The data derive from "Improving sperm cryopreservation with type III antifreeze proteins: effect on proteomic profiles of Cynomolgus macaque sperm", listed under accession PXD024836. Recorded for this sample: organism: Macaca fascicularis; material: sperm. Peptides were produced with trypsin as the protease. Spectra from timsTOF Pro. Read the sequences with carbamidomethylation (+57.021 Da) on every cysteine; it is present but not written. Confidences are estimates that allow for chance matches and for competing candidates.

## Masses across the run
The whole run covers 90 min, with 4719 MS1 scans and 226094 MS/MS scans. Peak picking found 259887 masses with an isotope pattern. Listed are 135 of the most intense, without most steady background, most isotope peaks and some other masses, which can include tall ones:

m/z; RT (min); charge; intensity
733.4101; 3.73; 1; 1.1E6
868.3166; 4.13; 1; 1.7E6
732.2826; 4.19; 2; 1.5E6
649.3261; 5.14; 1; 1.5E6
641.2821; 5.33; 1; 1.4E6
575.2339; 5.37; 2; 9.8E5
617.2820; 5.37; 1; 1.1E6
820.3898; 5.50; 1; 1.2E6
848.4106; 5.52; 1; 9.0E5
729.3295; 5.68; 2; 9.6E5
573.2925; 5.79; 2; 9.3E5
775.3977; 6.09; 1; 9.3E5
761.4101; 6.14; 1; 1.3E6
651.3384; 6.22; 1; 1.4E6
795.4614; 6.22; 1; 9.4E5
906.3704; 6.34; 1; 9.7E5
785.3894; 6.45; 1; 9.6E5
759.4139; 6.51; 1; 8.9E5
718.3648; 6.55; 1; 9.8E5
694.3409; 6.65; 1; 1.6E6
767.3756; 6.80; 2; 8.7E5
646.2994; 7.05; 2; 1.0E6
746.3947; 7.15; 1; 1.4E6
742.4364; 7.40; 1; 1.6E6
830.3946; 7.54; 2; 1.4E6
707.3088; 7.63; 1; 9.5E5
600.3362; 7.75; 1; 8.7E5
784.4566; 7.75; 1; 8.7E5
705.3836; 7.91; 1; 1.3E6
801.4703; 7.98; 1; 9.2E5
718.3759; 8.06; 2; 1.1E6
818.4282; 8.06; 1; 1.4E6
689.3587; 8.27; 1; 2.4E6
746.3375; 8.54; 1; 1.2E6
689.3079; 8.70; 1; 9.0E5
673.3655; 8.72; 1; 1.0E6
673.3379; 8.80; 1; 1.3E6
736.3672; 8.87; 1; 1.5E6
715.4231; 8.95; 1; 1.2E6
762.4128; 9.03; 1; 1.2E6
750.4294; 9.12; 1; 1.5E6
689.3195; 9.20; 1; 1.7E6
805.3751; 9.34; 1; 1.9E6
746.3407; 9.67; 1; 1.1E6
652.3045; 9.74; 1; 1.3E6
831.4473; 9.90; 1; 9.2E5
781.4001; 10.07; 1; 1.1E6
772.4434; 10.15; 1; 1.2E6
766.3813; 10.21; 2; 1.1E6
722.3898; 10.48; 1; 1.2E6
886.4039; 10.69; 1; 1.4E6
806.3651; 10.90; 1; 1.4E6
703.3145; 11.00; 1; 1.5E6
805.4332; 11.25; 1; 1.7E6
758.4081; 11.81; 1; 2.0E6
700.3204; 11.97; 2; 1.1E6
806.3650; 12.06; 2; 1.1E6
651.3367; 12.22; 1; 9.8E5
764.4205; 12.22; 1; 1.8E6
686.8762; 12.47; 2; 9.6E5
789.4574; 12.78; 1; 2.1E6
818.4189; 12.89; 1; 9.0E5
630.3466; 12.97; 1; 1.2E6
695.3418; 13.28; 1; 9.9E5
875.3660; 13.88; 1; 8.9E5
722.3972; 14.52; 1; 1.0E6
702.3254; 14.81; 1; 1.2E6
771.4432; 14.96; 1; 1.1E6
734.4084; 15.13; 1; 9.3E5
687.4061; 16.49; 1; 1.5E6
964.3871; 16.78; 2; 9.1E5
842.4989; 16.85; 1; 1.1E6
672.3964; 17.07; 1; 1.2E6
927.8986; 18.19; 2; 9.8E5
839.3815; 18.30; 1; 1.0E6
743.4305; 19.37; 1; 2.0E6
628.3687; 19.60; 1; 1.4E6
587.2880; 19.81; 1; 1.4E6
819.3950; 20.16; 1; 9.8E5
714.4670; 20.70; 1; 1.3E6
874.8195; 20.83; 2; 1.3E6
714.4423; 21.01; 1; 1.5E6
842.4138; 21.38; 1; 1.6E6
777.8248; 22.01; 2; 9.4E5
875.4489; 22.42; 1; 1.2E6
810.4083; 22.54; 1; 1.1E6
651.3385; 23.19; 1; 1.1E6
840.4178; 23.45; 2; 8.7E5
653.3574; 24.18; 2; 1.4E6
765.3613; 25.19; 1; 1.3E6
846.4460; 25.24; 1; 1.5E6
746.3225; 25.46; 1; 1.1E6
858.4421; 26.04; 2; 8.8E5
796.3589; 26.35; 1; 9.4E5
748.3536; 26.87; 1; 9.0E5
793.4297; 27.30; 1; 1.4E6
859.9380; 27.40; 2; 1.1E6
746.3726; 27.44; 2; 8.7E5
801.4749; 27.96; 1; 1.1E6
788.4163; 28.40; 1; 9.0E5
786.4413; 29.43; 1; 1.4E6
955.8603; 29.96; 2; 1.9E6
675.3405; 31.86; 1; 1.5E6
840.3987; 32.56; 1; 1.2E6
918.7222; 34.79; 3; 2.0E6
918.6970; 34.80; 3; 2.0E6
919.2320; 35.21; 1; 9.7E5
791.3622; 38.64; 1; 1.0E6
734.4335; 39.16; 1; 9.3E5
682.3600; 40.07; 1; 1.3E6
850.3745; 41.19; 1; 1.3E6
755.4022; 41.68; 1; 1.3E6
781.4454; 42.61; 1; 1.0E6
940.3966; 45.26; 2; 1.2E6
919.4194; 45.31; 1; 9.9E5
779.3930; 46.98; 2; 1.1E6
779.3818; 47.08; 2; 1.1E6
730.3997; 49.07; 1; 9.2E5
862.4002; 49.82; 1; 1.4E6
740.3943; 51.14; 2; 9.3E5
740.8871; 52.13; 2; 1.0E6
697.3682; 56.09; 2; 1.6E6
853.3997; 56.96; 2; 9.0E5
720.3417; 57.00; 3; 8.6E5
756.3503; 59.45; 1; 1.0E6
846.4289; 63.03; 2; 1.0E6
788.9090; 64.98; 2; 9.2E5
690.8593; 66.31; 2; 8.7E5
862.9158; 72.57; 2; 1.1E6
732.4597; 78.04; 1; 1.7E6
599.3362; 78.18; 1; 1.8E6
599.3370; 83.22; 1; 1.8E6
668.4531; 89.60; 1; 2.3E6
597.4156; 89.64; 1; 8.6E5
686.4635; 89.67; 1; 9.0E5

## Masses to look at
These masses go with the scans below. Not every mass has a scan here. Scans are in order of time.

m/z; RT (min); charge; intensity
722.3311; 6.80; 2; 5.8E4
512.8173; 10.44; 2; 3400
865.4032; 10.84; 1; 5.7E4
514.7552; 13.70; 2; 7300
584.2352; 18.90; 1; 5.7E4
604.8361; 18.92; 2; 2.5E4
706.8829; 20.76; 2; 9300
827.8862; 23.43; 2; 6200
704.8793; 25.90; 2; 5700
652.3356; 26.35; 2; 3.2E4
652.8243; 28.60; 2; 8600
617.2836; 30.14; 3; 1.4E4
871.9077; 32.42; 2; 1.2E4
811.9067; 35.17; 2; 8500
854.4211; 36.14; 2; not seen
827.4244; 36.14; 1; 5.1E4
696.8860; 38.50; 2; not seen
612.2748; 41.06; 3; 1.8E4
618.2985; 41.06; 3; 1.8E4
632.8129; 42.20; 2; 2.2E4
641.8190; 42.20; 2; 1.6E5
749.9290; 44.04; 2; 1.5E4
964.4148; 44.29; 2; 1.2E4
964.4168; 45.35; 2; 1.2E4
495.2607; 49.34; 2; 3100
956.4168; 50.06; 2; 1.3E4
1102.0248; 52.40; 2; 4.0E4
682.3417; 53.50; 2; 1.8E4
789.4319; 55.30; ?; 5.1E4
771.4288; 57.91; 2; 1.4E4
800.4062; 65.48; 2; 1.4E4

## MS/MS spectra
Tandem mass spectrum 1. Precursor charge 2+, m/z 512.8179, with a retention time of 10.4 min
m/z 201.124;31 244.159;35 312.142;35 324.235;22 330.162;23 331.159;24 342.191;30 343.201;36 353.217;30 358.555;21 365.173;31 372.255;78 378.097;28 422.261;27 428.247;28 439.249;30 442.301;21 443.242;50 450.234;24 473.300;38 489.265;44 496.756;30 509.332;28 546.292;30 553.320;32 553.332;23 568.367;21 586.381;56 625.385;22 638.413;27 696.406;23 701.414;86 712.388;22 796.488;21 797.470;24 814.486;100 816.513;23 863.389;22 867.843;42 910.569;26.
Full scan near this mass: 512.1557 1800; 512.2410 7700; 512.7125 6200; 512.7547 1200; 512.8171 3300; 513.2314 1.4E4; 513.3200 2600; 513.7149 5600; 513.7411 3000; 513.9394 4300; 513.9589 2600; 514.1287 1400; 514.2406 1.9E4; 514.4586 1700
Leading candidate: PILDITKPK (confident, 99%)
Peak identities: y2 at 244.16, DIT internal at 330.16, y3 at 372.26, b4 at 439.25, LDIT internal at 443.24, y4 at 473.30, y5-H2O at 568.37, y5 at 586.38, y6 at 701.41, y7-H2O at 796.49, y7-NH3 at 797.47, y7 at 814.49

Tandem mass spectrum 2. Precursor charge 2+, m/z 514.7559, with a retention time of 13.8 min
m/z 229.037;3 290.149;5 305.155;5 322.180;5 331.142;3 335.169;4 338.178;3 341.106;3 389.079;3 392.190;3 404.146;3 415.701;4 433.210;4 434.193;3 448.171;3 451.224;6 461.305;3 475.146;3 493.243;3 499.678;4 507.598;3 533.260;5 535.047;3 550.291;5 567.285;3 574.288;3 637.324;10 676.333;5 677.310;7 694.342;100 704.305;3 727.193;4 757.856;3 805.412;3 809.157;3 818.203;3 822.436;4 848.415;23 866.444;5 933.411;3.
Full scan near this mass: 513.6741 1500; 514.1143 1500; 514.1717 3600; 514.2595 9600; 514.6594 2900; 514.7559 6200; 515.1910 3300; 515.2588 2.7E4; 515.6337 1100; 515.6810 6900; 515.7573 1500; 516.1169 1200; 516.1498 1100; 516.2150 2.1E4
Leading candidate: [Carbamyl]-YKGSVEFR (leaning, 70%); else YK[Carbamyl]GSVEFR (doubtful, 20%)
The peaks do not settle the modification site.
Peak identities (first sequence): y2-NH3 at 305.16, y2 at 322.18, b2 at 335.17, b3 at 392.19, y3-H2O at 433.21, y3-NH3 at 434.19, y3 at 451.22, y4-NH3 at 533.26, y4 at 550.29, y5 at 637.32, y6-H2O at 676.33, y6-NH3 at 677.31, y6 at 694.34, y7-NH3 at 805.41, y7 at 822.44

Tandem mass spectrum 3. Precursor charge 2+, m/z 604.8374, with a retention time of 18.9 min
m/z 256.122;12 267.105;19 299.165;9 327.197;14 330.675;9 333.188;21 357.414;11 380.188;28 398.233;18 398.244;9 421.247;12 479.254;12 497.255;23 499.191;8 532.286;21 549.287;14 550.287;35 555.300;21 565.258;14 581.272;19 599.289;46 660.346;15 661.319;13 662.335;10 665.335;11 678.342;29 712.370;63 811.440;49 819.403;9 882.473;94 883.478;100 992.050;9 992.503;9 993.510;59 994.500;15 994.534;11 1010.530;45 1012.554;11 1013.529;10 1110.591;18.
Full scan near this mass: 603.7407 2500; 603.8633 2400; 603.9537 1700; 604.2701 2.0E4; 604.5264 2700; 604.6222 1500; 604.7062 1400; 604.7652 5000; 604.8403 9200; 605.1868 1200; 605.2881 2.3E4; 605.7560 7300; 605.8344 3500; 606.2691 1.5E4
Leading candidate: VVQAVIHEWK (confident, 99%)
Peak identities: HE internal at 267.11, b3 at 327.20, y2 at 333.19, IHE internal at 380.19, b4 at 398.23, VIHE internal at 479.25, y8-NH3²⁺ at 497.26, y9²⁺ at 555.30, y4-H2O at 581.27, y4 at 599.29, y5 at 712.37, y6 at 811.44, y7 at 882.47, y7 M+1 at 883.48, y8-H2O at 992.50, y8-NH3 at 993.51, y8 at 1010.53

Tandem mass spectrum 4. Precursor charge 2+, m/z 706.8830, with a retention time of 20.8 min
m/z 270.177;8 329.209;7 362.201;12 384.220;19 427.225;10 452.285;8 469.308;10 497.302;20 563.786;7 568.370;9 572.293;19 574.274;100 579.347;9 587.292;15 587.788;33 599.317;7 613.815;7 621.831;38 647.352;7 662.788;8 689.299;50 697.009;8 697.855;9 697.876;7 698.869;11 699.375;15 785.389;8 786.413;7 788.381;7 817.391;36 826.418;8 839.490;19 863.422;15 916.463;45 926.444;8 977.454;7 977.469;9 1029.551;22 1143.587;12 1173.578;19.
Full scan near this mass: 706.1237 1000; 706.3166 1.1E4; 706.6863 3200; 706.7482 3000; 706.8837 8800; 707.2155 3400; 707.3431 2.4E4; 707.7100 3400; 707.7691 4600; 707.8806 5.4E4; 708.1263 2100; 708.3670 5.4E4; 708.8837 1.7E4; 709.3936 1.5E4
Leading candidate: GIVNIVKDPDASGK (confident, 99%)
Peak identities: b3 at 270.18, y4 at 362.20, b4 at 384.22, a5 at 469.31, b5 at 497.30, y11-NH3²⁺ at 563.79, y11²⁺ at 572.29, y6 at 574.27, b6-NH3 at 579.35, y12²⁺ at 621.83, y7 at 689.30, p-H2O²⁺ at 697.88, y8 at 817.39, b8 at 839.49, y9 at 916.46, y10 at 1029.55, y11 at 1143.59
Probably mixed in: LKPVNSEEMVLR (2+), giving y5 at 647.35, y7 at 863.42, y8 at 977.45, y10 at 1173.58

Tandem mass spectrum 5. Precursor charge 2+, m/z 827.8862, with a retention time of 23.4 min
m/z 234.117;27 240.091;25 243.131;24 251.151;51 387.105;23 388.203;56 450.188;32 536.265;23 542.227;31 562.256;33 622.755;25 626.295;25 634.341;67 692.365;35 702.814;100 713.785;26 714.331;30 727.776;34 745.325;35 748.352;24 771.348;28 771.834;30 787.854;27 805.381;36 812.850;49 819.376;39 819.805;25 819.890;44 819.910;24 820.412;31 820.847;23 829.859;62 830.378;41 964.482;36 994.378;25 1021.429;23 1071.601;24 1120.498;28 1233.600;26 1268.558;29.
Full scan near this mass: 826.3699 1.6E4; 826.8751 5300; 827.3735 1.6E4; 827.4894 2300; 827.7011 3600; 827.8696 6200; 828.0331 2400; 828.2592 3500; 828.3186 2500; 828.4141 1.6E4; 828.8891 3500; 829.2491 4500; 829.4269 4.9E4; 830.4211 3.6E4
Leading candidate: LHHFVGCLEWNDK (confident, 99%)
Peak identities: b2 at 251.15, b3 at 388.20, y4 at 562.26, b5 at 634.34, y11²⁺ at 702.81, y12²⁺ at 771.35, p-NH3²⁺ at 819.38, b8 at 964.48, y8 at 1021.43, y9 at 1120.50

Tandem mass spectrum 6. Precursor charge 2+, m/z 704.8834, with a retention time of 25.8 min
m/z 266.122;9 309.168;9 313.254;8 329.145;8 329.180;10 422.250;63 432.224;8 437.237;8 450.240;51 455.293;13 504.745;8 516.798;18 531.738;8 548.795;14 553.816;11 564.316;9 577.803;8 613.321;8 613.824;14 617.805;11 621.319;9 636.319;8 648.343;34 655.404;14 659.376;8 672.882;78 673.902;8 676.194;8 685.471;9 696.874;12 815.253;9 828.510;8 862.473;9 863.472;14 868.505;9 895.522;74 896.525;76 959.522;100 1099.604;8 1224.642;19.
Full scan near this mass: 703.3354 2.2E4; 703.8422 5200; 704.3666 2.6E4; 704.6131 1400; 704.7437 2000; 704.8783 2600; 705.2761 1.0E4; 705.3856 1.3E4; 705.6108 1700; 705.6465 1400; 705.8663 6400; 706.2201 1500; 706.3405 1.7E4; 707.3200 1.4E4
Leading candidate: IAAGHPSM[Oxidation]NLLLR (confident, 99%)
Peak identities: AGH internal at 266.12, a5 at 422.25, b5-H2O at 432.22, b5 at 450.24, b10²⁺ at 504.75, y9-CH4SO²⁺ at 516.80, y9²⁺ at 548.80, y12²⁺ at 648.34, p-CH4SO²⁺ at 672.88, y7 at 862.47, y8-CH4SO at 895.52, y8-CH4SO M+1 at 896.53, y8 at 959.52, y11 at 1224.64

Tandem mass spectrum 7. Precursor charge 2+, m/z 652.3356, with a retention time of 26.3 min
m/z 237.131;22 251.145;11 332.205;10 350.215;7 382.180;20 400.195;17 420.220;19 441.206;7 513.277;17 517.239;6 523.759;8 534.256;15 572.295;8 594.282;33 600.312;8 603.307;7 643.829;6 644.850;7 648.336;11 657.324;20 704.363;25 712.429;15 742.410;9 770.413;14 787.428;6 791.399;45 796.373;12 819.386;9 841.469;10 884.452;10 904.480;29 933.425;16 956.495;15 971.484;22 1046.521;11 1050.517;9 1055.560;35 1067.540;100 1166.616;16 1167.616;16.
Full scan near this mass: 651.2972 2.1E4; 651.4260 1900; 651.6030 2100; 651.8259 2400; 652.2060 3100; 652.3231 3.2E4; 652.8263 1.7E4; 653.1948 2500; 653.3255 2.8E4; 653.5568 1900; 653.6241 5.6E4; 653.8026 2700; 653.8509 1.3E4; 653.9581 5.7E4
Leading candidate: HVYLSGINSWK (confident, 99%)
Peak identities: b2 at 237.13, b3-H2O at 382.18, b3 at 400.20, y3 at 420.22, b4 at 513.28, y4-NH3 at 517.24, y4 at 534.26, b5 at 600.31, p-NH3²⁺ at 643.83, b6 at 657.32, y6 at 704.36, b7 at 770.41, y7 at 791.40, b8 at 884.45, y8 at 904.48, b9 at 971.48, y9-NH3 at 1050.52, y9 at 1067.54, y10 at 1166.62, y10 M+1 at 1167.62

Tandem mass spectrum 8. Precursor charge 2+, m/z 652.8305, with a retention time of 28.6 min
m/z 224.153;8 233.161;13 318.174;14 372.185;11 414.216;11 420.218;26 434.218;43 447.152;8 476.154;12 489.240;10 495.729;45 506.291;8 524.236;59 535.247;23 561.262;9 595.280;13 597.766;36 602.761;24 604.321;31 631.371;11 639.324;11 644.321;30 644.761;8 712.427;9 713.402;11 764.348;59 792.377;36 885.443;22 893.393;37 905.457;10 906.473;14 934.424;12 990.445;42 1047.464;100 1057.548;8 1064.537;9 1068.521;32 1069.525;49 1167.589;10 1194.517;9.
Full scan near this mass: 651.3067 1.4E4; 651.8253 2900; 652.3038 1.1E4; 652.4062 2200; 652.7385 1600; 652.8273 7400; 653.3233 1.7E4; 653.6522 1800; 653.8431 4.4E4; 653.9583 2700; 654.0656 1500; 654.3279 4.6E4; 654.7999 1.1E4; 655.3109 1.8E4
Compared with scan 7, the neutral mass is about 0.99 Da heavier. Shared peaks include that scan's y3. Moved by the same mass: scan 7's y4 to 535.25, y7 to 792.38, y8 to 905.46, y9 to 1068.52, y10 to 1167.59.
Leading candidate: HVYLSGIN[Deamidated]SWK (confident, 99%)
Peak identities: y3 at 420.22, b8-H2O²⁺ at 434.22, y4 at 535.25, y7 at 792.38, y8 at 905.46, y9 at 1068.52, y10 at 1167.59

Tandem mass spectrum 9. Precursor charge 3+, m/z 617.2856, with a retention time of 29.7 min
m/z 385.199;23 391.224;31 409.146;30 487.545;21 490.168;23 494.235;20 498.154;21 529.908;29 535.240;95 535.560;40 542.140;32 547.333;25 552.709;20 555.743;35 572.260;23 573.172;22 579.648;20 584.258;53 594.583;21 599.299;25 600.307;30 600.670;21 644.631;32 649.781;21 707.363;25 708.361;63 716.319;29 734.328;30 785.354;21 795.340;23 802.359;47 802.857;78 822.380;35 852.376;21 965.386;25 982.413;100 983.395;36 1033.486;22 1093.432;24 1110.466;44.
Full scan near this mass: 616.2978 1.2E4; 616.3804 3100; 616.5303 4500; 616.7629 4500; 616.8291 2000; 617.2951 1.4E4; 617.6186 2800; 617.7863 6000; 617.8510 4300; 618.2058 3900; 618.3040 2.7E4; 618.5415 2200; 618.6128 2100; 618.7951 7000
Leading candidate: VFHGWLQCDCRPFK (confident, 99%)
Peak identities: y3 at 391.22, y12³⁺ at 535.24, y4 at 547.33, y8²⁺ at 555.74, b9²⁺ at 572.26, y5 at 707.36, y12²⁺ at 802.36, y12²⁺ M+1 at 802.86, y6 at 822.38, b13²⁺ at 852.38, y7-NH3 at 965.39, y7 at 982.41, y8-NH3 at 1093.43, y8 at 1110.47

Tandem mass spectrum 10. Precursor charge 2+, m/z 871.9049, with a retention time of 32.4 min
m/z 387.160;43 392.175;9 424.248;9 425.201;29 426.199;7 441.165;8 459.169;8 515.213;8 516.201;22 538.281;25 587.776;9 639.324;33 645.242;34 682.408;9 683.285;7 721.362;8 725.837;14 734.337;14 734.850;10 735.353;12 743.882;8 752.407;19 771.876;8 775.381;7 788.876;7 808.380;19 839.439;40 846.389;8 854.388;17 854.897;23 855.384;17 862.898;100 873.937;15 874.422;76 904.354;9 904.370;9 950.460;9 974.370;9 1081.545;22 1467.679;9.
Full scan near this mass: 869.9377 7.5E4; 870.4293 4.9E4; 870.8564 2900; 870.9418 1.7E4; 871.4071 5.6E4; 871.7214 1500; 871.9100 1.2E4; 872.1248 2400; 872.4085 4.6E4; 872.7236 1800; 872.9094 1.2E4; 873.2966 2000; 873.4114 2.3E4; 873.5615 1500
Leading candidate: QFQEENQSLTLDYK (confident, 99%)
Peak identities: b3-NH3 at 387.16, LDY internal at 392.18, y3 at 425.20, b4-H2O at 515.21, b4-NH3 at 516.20, y4 at 538.28, y5 at 639.32, b5-NH3 at 645.24, y12-NH3²⁺ at 725.84, y12²⁺ at 734.34, y6 at 752.41, y7 at 839.44, p-H2O²⁺ at 862.90, b7 at 904.37, y8-NH3 at 950.46, b8-NH3 at 974.37, y9 at 1081.55, y12 at 1467.68

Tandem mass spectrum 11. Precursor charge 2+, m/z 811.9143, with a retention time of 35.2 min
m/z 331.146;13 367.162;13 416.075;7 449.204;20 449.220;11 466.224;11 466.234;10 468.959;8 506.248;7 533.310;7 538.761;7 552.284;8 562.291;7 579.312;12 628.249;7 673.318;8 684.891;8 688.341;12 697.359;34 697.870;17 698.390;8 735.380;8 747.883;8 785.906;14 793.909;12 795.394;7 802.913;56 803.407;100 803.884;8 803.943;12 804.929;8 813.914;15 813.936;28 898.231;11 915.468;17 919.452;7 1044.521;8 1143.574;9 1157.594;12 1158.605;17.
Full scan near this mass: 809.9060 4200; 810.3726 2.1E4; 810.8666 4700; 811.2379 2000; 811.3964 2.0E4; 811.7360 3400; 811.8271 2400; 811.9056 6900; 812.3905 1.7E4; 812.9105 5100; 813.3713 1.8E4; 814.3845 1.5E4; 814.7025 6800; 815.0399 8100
Leading candidate: TTLKEEVNELQYR (fairly confident, 90%)
Peak identities: y3-NH3 at 449.22, y3 at 466.23, y4-NH3 at 562.29, b10²⁺ at 579.31, p-H2O²⁺ at 802.91, p-NH3²⁺ at 803.41, b8 at 915.47, b9 at 1044.52, b10 at 1157.59

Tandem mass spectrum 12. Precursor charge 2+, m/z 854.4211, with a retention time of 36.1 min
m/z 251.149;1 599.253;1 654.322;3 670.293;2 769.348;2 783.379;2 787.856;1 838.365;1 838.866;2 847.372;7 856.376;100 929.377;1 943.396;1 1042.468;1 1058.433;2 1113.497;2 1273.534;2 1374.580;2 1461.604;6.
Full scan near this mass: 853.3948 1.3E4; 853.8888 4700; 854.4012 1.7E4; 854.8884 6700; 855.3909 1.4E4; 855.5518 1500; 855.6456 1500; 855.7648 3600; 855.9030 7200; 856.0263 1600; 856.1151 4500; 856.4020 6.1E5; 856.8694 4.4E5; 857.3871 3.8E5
Leading candidate: no confident match

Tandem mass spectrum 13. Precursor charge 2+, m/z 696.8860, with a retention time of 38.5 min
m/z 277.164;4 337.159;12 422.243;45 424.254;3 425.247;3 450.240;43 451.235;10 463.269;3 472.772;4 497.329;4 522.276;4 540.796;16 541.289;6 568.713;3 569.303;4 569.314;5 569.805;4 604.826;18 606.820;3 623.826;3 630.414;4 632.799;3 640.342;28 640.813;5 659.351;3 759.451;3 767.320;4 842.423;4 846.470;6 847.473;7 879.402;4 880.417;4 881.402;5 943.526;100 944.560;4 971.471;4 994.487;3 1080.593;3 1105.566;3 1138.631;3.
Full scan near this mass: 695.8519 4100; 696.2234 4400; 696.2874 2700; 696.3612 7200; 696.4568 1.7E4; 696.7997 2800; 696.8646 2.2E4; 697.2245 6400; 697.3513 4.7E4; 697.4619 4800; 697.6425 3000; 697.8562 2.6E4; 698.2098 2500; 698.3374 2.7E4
Relative to scan 6, this peptide measures about 15.99 Da lighter. Shared peaks include scan 6's b5. Moved by the same mass, divided by the ion's charge: scan 6's y7 to 846.47, y8 to 943.53, y9²⁺ to 540.80, y12²⁺ to 640.34.
Leading candidate: IAAGHPSMNLLLR (confident, 99%)
Peak identities: AAGH internal at 337.16, a5 at 422.24, b5 at 450.24, y8-H2O²⁺ at 463.27, y9²⁺ at 540.80, y10²⁺ at 569.31, y11²⁺ at 604.83, y12²⁺ at 640.34, y6 at 759.45, y7 at 846.47, b9 at 879.40, y8 at 943.53, y9 at 1080.59, b11 at 1105.57

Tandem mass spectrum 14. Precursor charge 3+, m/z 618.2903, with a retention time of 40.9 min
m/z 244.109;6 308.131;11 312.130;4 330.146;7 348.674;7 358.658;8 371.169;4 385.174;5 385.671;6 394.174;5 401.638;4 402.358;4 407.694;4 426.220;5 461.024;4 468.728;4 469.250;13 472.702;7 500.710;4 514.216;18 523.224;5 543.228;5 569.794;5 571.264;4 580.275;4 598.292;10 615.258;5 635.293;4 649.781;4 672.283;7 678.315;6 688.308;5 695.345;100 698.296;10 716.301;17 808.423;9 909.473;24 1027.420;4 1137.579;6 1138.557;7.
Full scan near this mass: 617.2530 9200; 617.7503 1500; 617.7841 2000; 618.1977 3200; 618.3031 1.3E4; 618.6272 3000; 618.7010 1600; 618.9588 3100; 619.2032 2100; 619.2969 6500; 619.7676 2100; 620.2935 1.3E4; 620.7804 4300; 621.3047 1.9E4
Leading candidate: HGPGHETPMTIPEFFR (fairly confident, 90%)
Peak identities: b6²⁺ at 308.13, TPM internal at 330.15, b7²⁺ at 358.66, y3 at 469.25, b9²⁺ at 472.70, b10-H2O²⁺ at 514.22, b10²⁺ at 523.22, y4-H2O at 580.28, y4 at 598.29, b6 at 615.26, y5-NH3 at 678.32, a7 at 688.31, y5 at 695.35, b7-H2O at 698.30, b7 at 716.30, y6 at 808.42, y7 at 909.47, b10-H2O at 1027.42, y9 at 1137.58

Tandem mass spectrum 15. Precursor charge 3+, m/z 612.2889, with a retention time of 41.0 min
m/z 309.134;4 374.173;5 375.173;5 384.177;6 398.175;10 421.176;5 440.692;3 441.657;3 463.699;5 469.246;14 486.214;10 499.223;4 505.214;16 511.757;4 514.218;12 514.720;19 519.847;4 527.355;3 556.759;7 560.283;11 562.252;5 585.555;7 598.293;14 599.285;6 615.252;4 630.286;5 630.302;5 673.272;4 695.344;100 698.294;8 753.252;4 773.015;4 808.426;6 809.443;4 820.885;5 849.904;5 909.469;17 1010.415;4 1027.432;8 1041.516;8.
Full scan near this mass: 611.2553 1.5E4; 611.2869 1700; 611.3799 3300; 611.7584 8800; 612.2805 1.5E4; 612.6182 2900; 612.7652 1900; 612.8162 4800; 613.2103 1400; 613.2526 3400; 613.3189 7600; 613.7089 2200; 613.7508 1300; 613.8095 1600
Relative to scan 14, this peptide measures about 18.00 Da lighter. Recurring here: scan 14's b6, y3, y4, y5, y6 and y7. Shifted by that mass, divided by the ion's charge: scan 14's b7 to 698.29, b9²⁺ to 463.70, b10²⁺ to 514.22.
Leading candidate: HGPGHET[Dehydrated]PMTIPEFFR (leaning, 70%); else HGPGHE[Dehydrated]TPMTIPEFFR (doubtful, 5%)
The peaks do not settle the modification site.
Peak identities (first sequence): b8²⁺ at 398.18, PGHE internal at 421.18, b9²⁺ at 463.70, y3 at 469.25, b5 at 486.21, b10-H2O²⁺ at 505.21, y8-H2O²⁺ at 511.76, b10²⁺ at 514.22, y9-H2O²⁺ at 560.28, y4 at 598.29, b6 at 615.25, y5 at 695.34, b7 at 698.29, y6 at 808.43, y14²⁺ at 820.89, y7 at 909.47, b10 at 1027.43

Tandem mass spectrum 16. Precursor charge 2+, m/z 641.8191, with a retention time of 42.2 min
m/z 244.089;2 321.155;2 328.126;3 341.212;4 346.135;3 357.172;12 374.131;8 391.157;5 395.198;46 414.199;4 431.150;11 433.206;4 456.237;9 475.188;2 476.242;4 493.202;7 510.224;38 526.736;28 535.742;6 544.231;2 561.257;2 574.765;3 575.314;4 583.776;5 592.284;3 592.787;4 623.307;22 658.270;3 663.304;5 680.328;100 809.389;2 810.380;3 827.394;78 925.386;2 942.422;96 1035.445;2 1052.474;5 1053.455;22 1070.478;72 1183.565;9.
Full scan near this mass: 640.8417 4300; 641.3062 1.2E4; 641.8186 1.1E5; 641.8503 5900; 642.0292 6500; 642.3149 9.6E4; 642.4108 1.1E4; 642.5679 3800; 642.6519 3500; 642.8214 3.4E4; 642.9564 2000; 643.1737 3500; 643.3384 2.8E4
Leading candidate: VLQDFGLDGYR (confident, 99%)
Peak identities: QD internal at 244.09, y2-NH3 at 321.16, b3 at 341.21, LQD internal at 357.17, QDF internal at 391.16, y3 at 395.20, y7²⁺ at 414.20, DFGL internal at 433.21, b4 at 456.24, y4-NH3 at 493.20, y4 at 510.22, y9-H2O²⁺ at 526.74, y9²⁺ at 535.74, y10-NH3²⁺ at 583.78, y10²⁺ at 592.28, y10²⁺ M+1 at 592.79, y5 at 623.31, y6-NH3 at 663.30, y6 at 680.33, y7-H2O at 809.39, y7 at 827.39, y8-NH3 at 925.39, y8 at 942.42, y9-H2O at 1052.47, y9-NH3 at 1053.46, y9 at 1070.48, y10 at 1183.57

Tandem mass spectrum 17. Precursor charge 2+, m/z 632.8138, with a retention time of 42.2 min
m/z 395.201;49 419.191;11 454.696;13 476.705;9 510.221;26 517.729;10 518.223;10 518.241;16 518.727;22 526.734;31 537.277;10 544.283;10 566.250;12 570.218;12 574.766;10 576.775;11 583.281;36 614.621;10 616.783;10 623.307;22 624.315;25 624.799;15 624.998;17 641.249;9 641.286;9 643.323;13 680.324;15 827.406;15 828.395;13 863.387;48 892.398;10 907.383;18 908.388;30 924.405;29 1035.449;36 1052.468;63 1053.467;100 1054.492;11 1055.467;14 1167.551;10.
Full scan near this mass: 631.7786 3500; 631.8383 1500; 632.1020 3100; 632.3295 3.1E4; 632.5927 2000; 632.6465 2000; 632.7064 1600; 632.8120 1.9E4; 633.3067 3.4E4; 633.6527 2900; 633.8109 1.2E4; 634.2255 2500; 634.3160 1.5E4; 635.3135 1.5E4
Relative to scan 16, the neutral mass is about 18.01 Da lighter. Recurring here: scan 16's y3, y4, y5, y6 and y7. Moved by the same mass, divided by the ion's charge: that scan's y8 to 924.41, y9 to 1052.47, y9²⁺ to 526.73, y10²⁺ to 583.28.
Leading candidate: VLQD[Dehydrated]FGLDGYR (fairly confident, 90%)
Peak identities: y3 at 395.20, y4 at 510.22, y9-H2O²⁺ at 517.73, y9-NH3²⁺ at 518.22, y9²⁺ at 526.73, y10-NH3²⁺ at 574.77, y10²⁺ at 583.28, y5 at 623.31, p-NH3²⁺ at 624.32, y6 at 680.32, y7 at 827.41, y8-NH3 at 907.38, y8 at 924.41, y9-NH3 at 1035.45, y9 at 1052.47

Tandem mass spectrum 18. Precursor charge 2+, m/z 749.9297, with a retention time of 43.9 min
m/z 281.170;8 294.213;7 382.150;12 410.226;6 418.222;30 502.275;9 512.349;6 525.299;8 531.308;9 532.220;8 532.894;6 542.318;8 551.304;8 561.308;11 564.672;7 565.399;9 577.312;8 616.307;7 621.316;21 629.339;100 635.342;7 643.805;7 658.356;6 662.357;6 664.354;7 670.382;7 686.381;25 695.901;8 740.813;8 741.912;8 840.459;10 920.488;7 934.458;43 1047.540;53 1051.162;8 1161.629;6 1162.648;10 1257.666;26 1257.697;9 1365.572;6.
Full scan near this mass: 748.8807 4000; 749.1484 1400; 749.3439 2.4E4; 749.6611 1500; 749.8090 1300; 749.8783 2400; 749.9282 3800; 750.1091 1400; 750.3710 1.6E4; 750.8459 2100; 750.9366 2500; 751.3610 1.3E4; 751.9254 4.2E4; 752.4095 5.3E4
Leading candidate: KIPIISNAMLVGDK (fairly confident, 90%)
Peak identities: y4 at 418.22, PIISN internal at 525.30, y5 at 531.31, b5 at 565.40, y12²⁺ at 629.34, y6 at 662.36, y9 at 934.46, y10 at 1047.54, y12 at 1257.70

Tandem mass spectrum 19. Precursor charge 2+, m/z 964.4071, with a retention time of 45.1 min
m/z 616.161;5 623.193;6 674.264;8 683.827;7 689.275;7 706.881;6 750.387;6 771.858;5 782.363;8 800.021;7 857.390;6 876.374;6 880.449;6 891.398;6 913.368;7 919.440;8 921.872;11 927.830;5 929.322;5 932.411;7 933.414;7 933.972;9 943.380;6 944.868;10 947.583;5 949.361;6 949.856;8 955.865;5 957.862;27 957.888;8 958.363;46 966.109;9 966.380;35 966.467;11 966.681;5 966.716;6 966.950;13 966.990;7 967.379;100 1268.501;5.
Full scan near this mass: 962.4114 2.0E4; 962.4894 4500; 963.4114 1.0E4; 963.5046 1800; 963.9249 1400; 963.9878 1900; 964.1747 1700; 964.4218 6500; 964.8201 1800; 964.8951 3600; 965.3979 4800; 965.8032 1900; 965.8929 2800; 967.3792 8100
Leading candidate: M[Oxidation]CGPNLACEDLSAAFQK (tentative, 60%)
Peak identities: b6 at 689.28, y14²⁺ at 782.36

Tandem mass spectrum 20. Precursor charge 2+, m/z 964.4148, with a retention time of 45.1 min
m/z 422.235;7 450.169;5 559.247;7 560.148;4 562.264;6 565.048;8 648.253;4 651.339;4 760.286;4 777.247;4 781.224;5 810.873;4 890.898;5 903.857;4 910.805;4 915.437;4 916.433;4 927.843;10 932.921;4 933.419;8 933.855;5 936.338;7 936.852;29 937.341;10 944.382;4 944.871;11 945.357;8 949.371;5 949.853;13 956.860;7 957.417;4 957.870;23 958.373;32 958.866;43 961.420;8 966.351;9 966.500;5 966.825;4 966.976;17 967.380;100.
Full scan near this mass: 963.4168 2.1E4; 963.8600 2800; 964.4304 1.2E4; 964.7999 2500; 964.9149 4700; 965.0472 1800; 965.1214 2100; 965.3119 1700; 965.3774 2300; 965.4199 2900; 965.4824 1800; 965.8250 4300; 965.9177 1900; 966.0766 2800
Leading candidate: M[Oxidation]CGPNLACEDLSAAFQK (fairly confident, 90%)
Peak identities: y3 at 422.24, y6 at 651.34, y15²⁺ at 810.87, y16²⁺ at 890.90

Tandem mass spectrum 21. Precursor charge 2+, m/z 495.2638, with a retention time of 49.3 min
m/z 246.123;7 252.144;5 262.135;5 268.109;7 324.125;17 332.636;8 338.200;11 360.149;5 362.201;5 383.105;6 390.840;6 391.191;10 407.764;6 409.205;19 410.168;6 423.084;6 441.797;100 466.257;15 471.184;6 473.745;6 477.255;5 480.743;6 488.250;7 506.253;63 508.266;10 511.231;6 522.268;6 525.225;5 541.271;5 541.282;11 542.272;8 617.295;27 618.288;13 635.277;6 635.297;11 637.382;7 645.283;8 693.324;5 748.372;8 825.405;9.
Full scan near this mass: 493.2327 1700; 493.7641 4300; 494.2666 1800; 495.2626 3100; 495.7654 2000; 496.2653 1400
Leading candidate: QLLEPFDK (confident, 98%)
Peak identities: y2 at 262.14, y3-H2O at 391.19, y3 at 409.21, b4-H2O at 466.26, y4-H2O at 488.25, y4 at 506.25, y5-H2O at 617.30, y5-NH3 at 618.29, y5 at 635.30, b7-H2O at 825.41

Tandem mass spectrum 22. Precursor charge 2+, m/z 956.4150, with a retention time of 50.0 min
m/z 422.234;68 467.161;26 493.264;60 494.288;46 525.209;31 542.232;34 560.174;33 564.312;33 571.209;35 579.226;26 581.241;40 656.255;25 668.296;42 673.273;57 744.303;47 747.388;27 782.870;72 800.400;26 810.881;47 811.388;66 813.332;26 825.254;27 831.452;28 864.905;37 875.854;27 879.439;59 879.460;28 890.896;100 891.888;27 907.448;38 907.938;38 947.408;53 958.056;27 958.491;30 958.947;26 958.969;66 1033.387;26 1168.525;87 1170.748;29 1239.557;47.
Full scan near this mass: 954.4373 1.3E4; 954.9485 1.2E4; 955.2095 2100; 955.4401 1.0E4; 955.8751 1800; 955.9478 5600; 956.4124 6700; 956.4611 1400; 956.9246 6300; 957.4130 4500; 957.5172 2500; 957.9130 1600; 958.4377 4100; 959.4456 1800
Against scan 20, this peptide measures about 16.00 Da lighter. The peaks in common include scan 20's y3, y15²⁺ and y16²⁺.
Leading candidate: MCGPNLACEDLSAAFQK (fairly confident, 90%)
Peak identities: y3 at 422.23, y4 at 493.26, y5 at 564.31, b6-NH3 at 656.26, b6 at 673.27, b7 at 744.30, y7-NH3 at 747.39, y15²⁺ at 810.88, y15²⁺ M+1 at 811.39, y8 at 879.46, y16²⁺ at 890.90, p-H2O²⁺ at 947.41, b9 at 1033.39, y10 at 1168.53, y11 at 1239.56

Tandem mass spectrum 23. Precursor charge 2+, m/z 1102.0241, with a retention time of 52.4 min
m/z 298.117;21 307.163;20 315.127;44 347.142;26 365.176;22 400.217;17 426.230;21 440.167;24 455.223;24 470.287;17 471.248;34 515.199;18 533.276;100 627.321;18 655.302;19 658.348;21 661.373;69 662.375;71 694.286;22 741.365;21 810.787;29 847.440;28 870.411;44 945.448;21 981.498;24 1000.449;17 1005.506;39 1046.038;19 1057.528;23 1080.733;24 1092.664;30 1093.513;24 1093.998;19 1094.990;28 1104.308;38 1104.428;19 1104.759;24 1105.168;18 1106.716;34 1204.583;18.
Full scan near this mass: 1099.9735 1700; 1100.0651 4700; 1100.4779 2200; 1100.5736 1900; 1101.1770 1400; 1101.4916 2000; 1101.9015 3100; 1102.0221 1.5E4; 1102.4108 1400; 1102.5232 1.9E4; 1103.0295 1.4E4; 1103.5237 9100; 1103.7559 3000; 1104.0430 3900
Leading candidate: DGAALAELEEQAASADKPNFR (fairly confident, 90%)
Peak identities: b4 at 315.13, DKPN internal at 455.22, y4 at 533.28, y5 at 661.37, b8 at 741.37, y7 at 847.44, b9 at 870.41, y9 at 1005.51, p-NH3²⁺ at 1093.51, y11 at 1204.58

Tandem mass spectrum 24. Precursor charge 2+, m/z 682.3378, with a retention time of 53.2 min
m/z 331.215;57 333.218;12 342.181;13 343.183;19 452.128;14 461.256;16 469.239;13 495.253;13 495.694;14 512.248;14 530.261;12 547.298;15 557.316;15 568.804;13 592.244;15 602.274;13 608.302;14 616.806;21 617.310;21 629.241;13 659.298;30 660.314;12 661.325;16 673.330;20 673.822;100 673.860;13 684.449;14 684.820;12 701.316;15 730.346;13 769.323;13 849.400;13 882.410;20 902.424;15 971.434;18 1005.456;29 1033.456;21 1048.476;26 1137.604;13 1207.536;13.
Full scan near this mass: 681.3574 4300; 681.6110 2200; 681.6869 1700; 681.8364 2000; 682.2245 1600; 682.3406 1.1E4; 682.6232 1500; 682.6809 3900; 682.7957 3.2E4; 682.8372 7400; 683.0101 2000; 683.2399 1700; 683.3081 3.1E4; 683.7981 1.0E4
Leading candidate: MPLFQAETDRR (tentative, 55%)
Peak identities: y2 at 331.22, b3 at 342.18, y4-NH3 at 530.26, y4 at 547.30, y10-NH3²⁺ at 608.30, y10²⁺ at 616.81, b5 at 617.31, y5-NH3 at 659.30, p-H2O²⁺ at 673.33, p-NH3²⁺ at 673.82, y6-NH3 at 730.35, y8-NH3 at 1005.46, b9 at 1033.46

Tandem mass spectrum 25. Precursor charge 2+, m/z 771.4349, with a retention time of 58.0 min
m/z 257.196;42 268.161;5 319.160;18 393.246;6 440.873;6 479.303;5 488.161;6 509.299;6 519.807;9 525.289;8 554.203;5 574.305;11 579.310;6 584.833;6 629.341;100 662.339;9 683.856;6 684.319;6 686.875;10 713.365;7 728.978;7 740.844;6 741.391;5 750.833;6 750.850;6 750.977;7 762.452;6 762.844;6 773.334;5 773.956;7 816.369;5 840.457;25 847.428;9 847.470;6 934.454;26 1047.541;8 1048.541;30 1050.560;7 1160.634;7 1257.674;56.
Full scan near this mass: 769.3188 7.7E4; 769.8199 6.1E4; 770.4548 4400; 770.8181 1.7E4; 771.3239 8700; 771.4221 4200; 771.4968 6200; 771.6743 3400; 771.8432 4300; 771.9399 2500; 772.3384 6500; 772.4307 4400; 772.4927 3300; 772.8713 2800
Leading candidate: K[Carbamyl]IPIISNAMLVGDK (doubtful, 35%)
Peak identities: a2 at 257.20, b2-NH3 at 268.16, y3 at 319.16, y12²⁺ at 629.34, y8 at 847.43, y9 at 934.45, y10 at 1047.54, y11 at 1160.63, y12 at 1257.67

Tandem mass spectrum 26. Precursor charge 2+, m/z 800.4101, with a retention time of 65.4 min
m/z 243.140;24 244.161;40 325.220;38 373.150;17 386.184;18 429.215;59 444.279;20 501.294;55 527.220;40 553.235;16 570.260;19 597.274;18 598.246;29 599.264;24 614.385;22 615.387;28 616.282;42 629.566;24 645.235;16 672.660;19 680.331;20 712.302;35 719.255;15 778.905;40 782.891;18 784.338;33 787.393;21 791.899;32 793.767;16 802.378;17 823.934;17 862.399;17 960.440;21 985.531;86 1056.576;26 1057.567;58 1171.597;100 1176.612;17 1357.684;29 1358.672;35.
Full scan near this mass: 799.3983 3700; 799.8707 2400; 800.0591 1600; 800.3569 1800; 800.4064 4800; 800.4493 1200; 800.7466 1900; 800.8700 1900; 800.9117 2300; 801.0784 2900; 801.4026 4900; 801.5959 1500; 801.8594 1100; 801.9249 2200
Leading candidate: AK[Carbamyl]WDAWNALGSLPK (fairly confident, 90%)
Peak identities: b2 at 243.14, y2 at 244.16, b3 at 429.22, y4 at 444.28, y5 at 501.29, b4-NH3 at 527.22, b10-NH3²⁺ at 570.26, b5-H2O at 597.27, b5-NH3 at 598.25, y6 at 614.39, b6-NH3 at 784.34, p-NH3²⁺ at 791.90, y9 at 985.53, y10 at 1056.58, y11 at 1171.60, y12 at 1357.68

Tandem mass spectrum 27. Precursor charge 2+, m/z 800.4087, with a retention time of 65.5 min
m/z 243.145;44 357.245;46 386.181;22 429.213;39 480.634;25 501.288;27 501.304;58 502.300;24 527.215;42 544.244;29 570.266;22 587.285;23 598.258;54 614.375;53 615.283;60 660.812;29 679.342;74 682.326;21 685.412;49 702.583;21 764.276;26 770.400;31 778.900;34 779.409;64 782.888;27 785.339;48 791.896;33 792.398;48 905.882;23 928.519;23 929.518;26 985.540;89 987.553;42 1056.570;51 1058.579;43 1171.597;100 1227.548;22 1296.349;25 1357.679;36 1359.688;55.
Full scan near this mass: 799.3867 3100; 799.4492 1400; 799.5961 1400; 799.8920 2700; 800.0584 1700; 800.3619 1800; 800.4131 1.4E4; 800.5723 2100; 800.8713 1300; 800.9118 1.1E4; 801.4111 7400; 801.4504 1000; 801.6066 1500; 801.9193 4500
The same precursor as scan 26 and at about the same time. Shared peaks include that scan's b2, b3, y5, y6, y9, y10, y11 and y12.
Leading candidate: AK[Carbamyl]WDAWNALGSLPK (fairly confident, 85%)
Peak identities: b2 at 243.15, y3 at 357.25, b3 at 429.21, y5 at 501.30, b4-NH3 at 527.22, b4 at 544.24, b10-NH3²⁺ at 570.27, a5 at 587.29, b5-NH3 at 598.26, y6 at 614.38, b5 at 615.28, y12²⁺ at 679.34, y7 at 685.41, p-NH3²⁺ at 791.90, p-NH3²⁺ M+1 at 792.40, y9 at 985.54, y10 at 1056.57, y11 at 1171.60, y12 at 1357.68

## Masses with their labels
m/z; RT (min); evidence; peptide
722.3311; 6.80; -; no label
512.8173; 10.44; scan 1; PILDITKPK
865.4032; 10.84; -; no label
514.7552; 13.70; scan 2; [Carbamyl]-YKGSVEFR (site uncertain)
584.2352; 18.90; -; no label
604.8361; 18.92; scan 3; VVQAVIHEWK
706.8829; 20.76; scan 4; GIVNIVKDPDASGK
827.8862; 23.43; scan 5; LHHFVGCLEWNDK
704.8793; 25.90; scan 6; IAAGHPSM[Oxidation]NLLLR
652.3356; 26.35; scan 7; HVYLSGINSWK
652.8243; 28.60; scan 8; HVYLSGIN[Deamidated]SWK
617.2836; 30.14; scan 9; VFHGWLQCDCRPFK
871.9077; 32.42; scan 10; QFQEENQSLTLDYK
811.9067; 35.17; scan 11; TTLKEEVNELQYR
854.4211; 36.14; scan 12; no label
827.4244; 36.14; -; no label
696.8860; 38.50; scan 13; IAAGHPSMNLLLR
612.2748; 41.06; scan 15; HGPGHET[Dehydrated]PMTIPEFFR (uncertain)
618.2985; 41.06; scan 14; HGPGHETPMTIPEFFR
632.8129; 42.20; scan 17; VLQD[Dehydrated]FGLDGYR
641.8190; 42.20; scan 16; VLQDFGLDGYR
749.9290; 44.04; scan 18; KIPIISNAMLVGDK
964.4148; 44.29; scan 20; M[Oxidation]CGPNLACEDLSAAFQK
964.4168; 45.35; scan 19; M[Oxidation]CGPNLACEDLSAAFQK (uncertain)
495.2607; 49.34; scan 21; QLLEPFDK
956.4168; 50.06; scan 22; MCGPNLACEDLSAAFQK
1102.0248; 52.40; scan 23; DGAALAELEEQAASADKPNFR
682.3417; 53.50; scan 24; MPLFQAETDRR (uncertain)
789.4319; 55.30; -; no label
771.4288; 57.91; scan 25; K[Carbamyl]IPIISNAMLVGDK (only a guess)
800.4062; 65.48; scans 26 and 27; AK[Carbamyl]WDAWNALGSLPK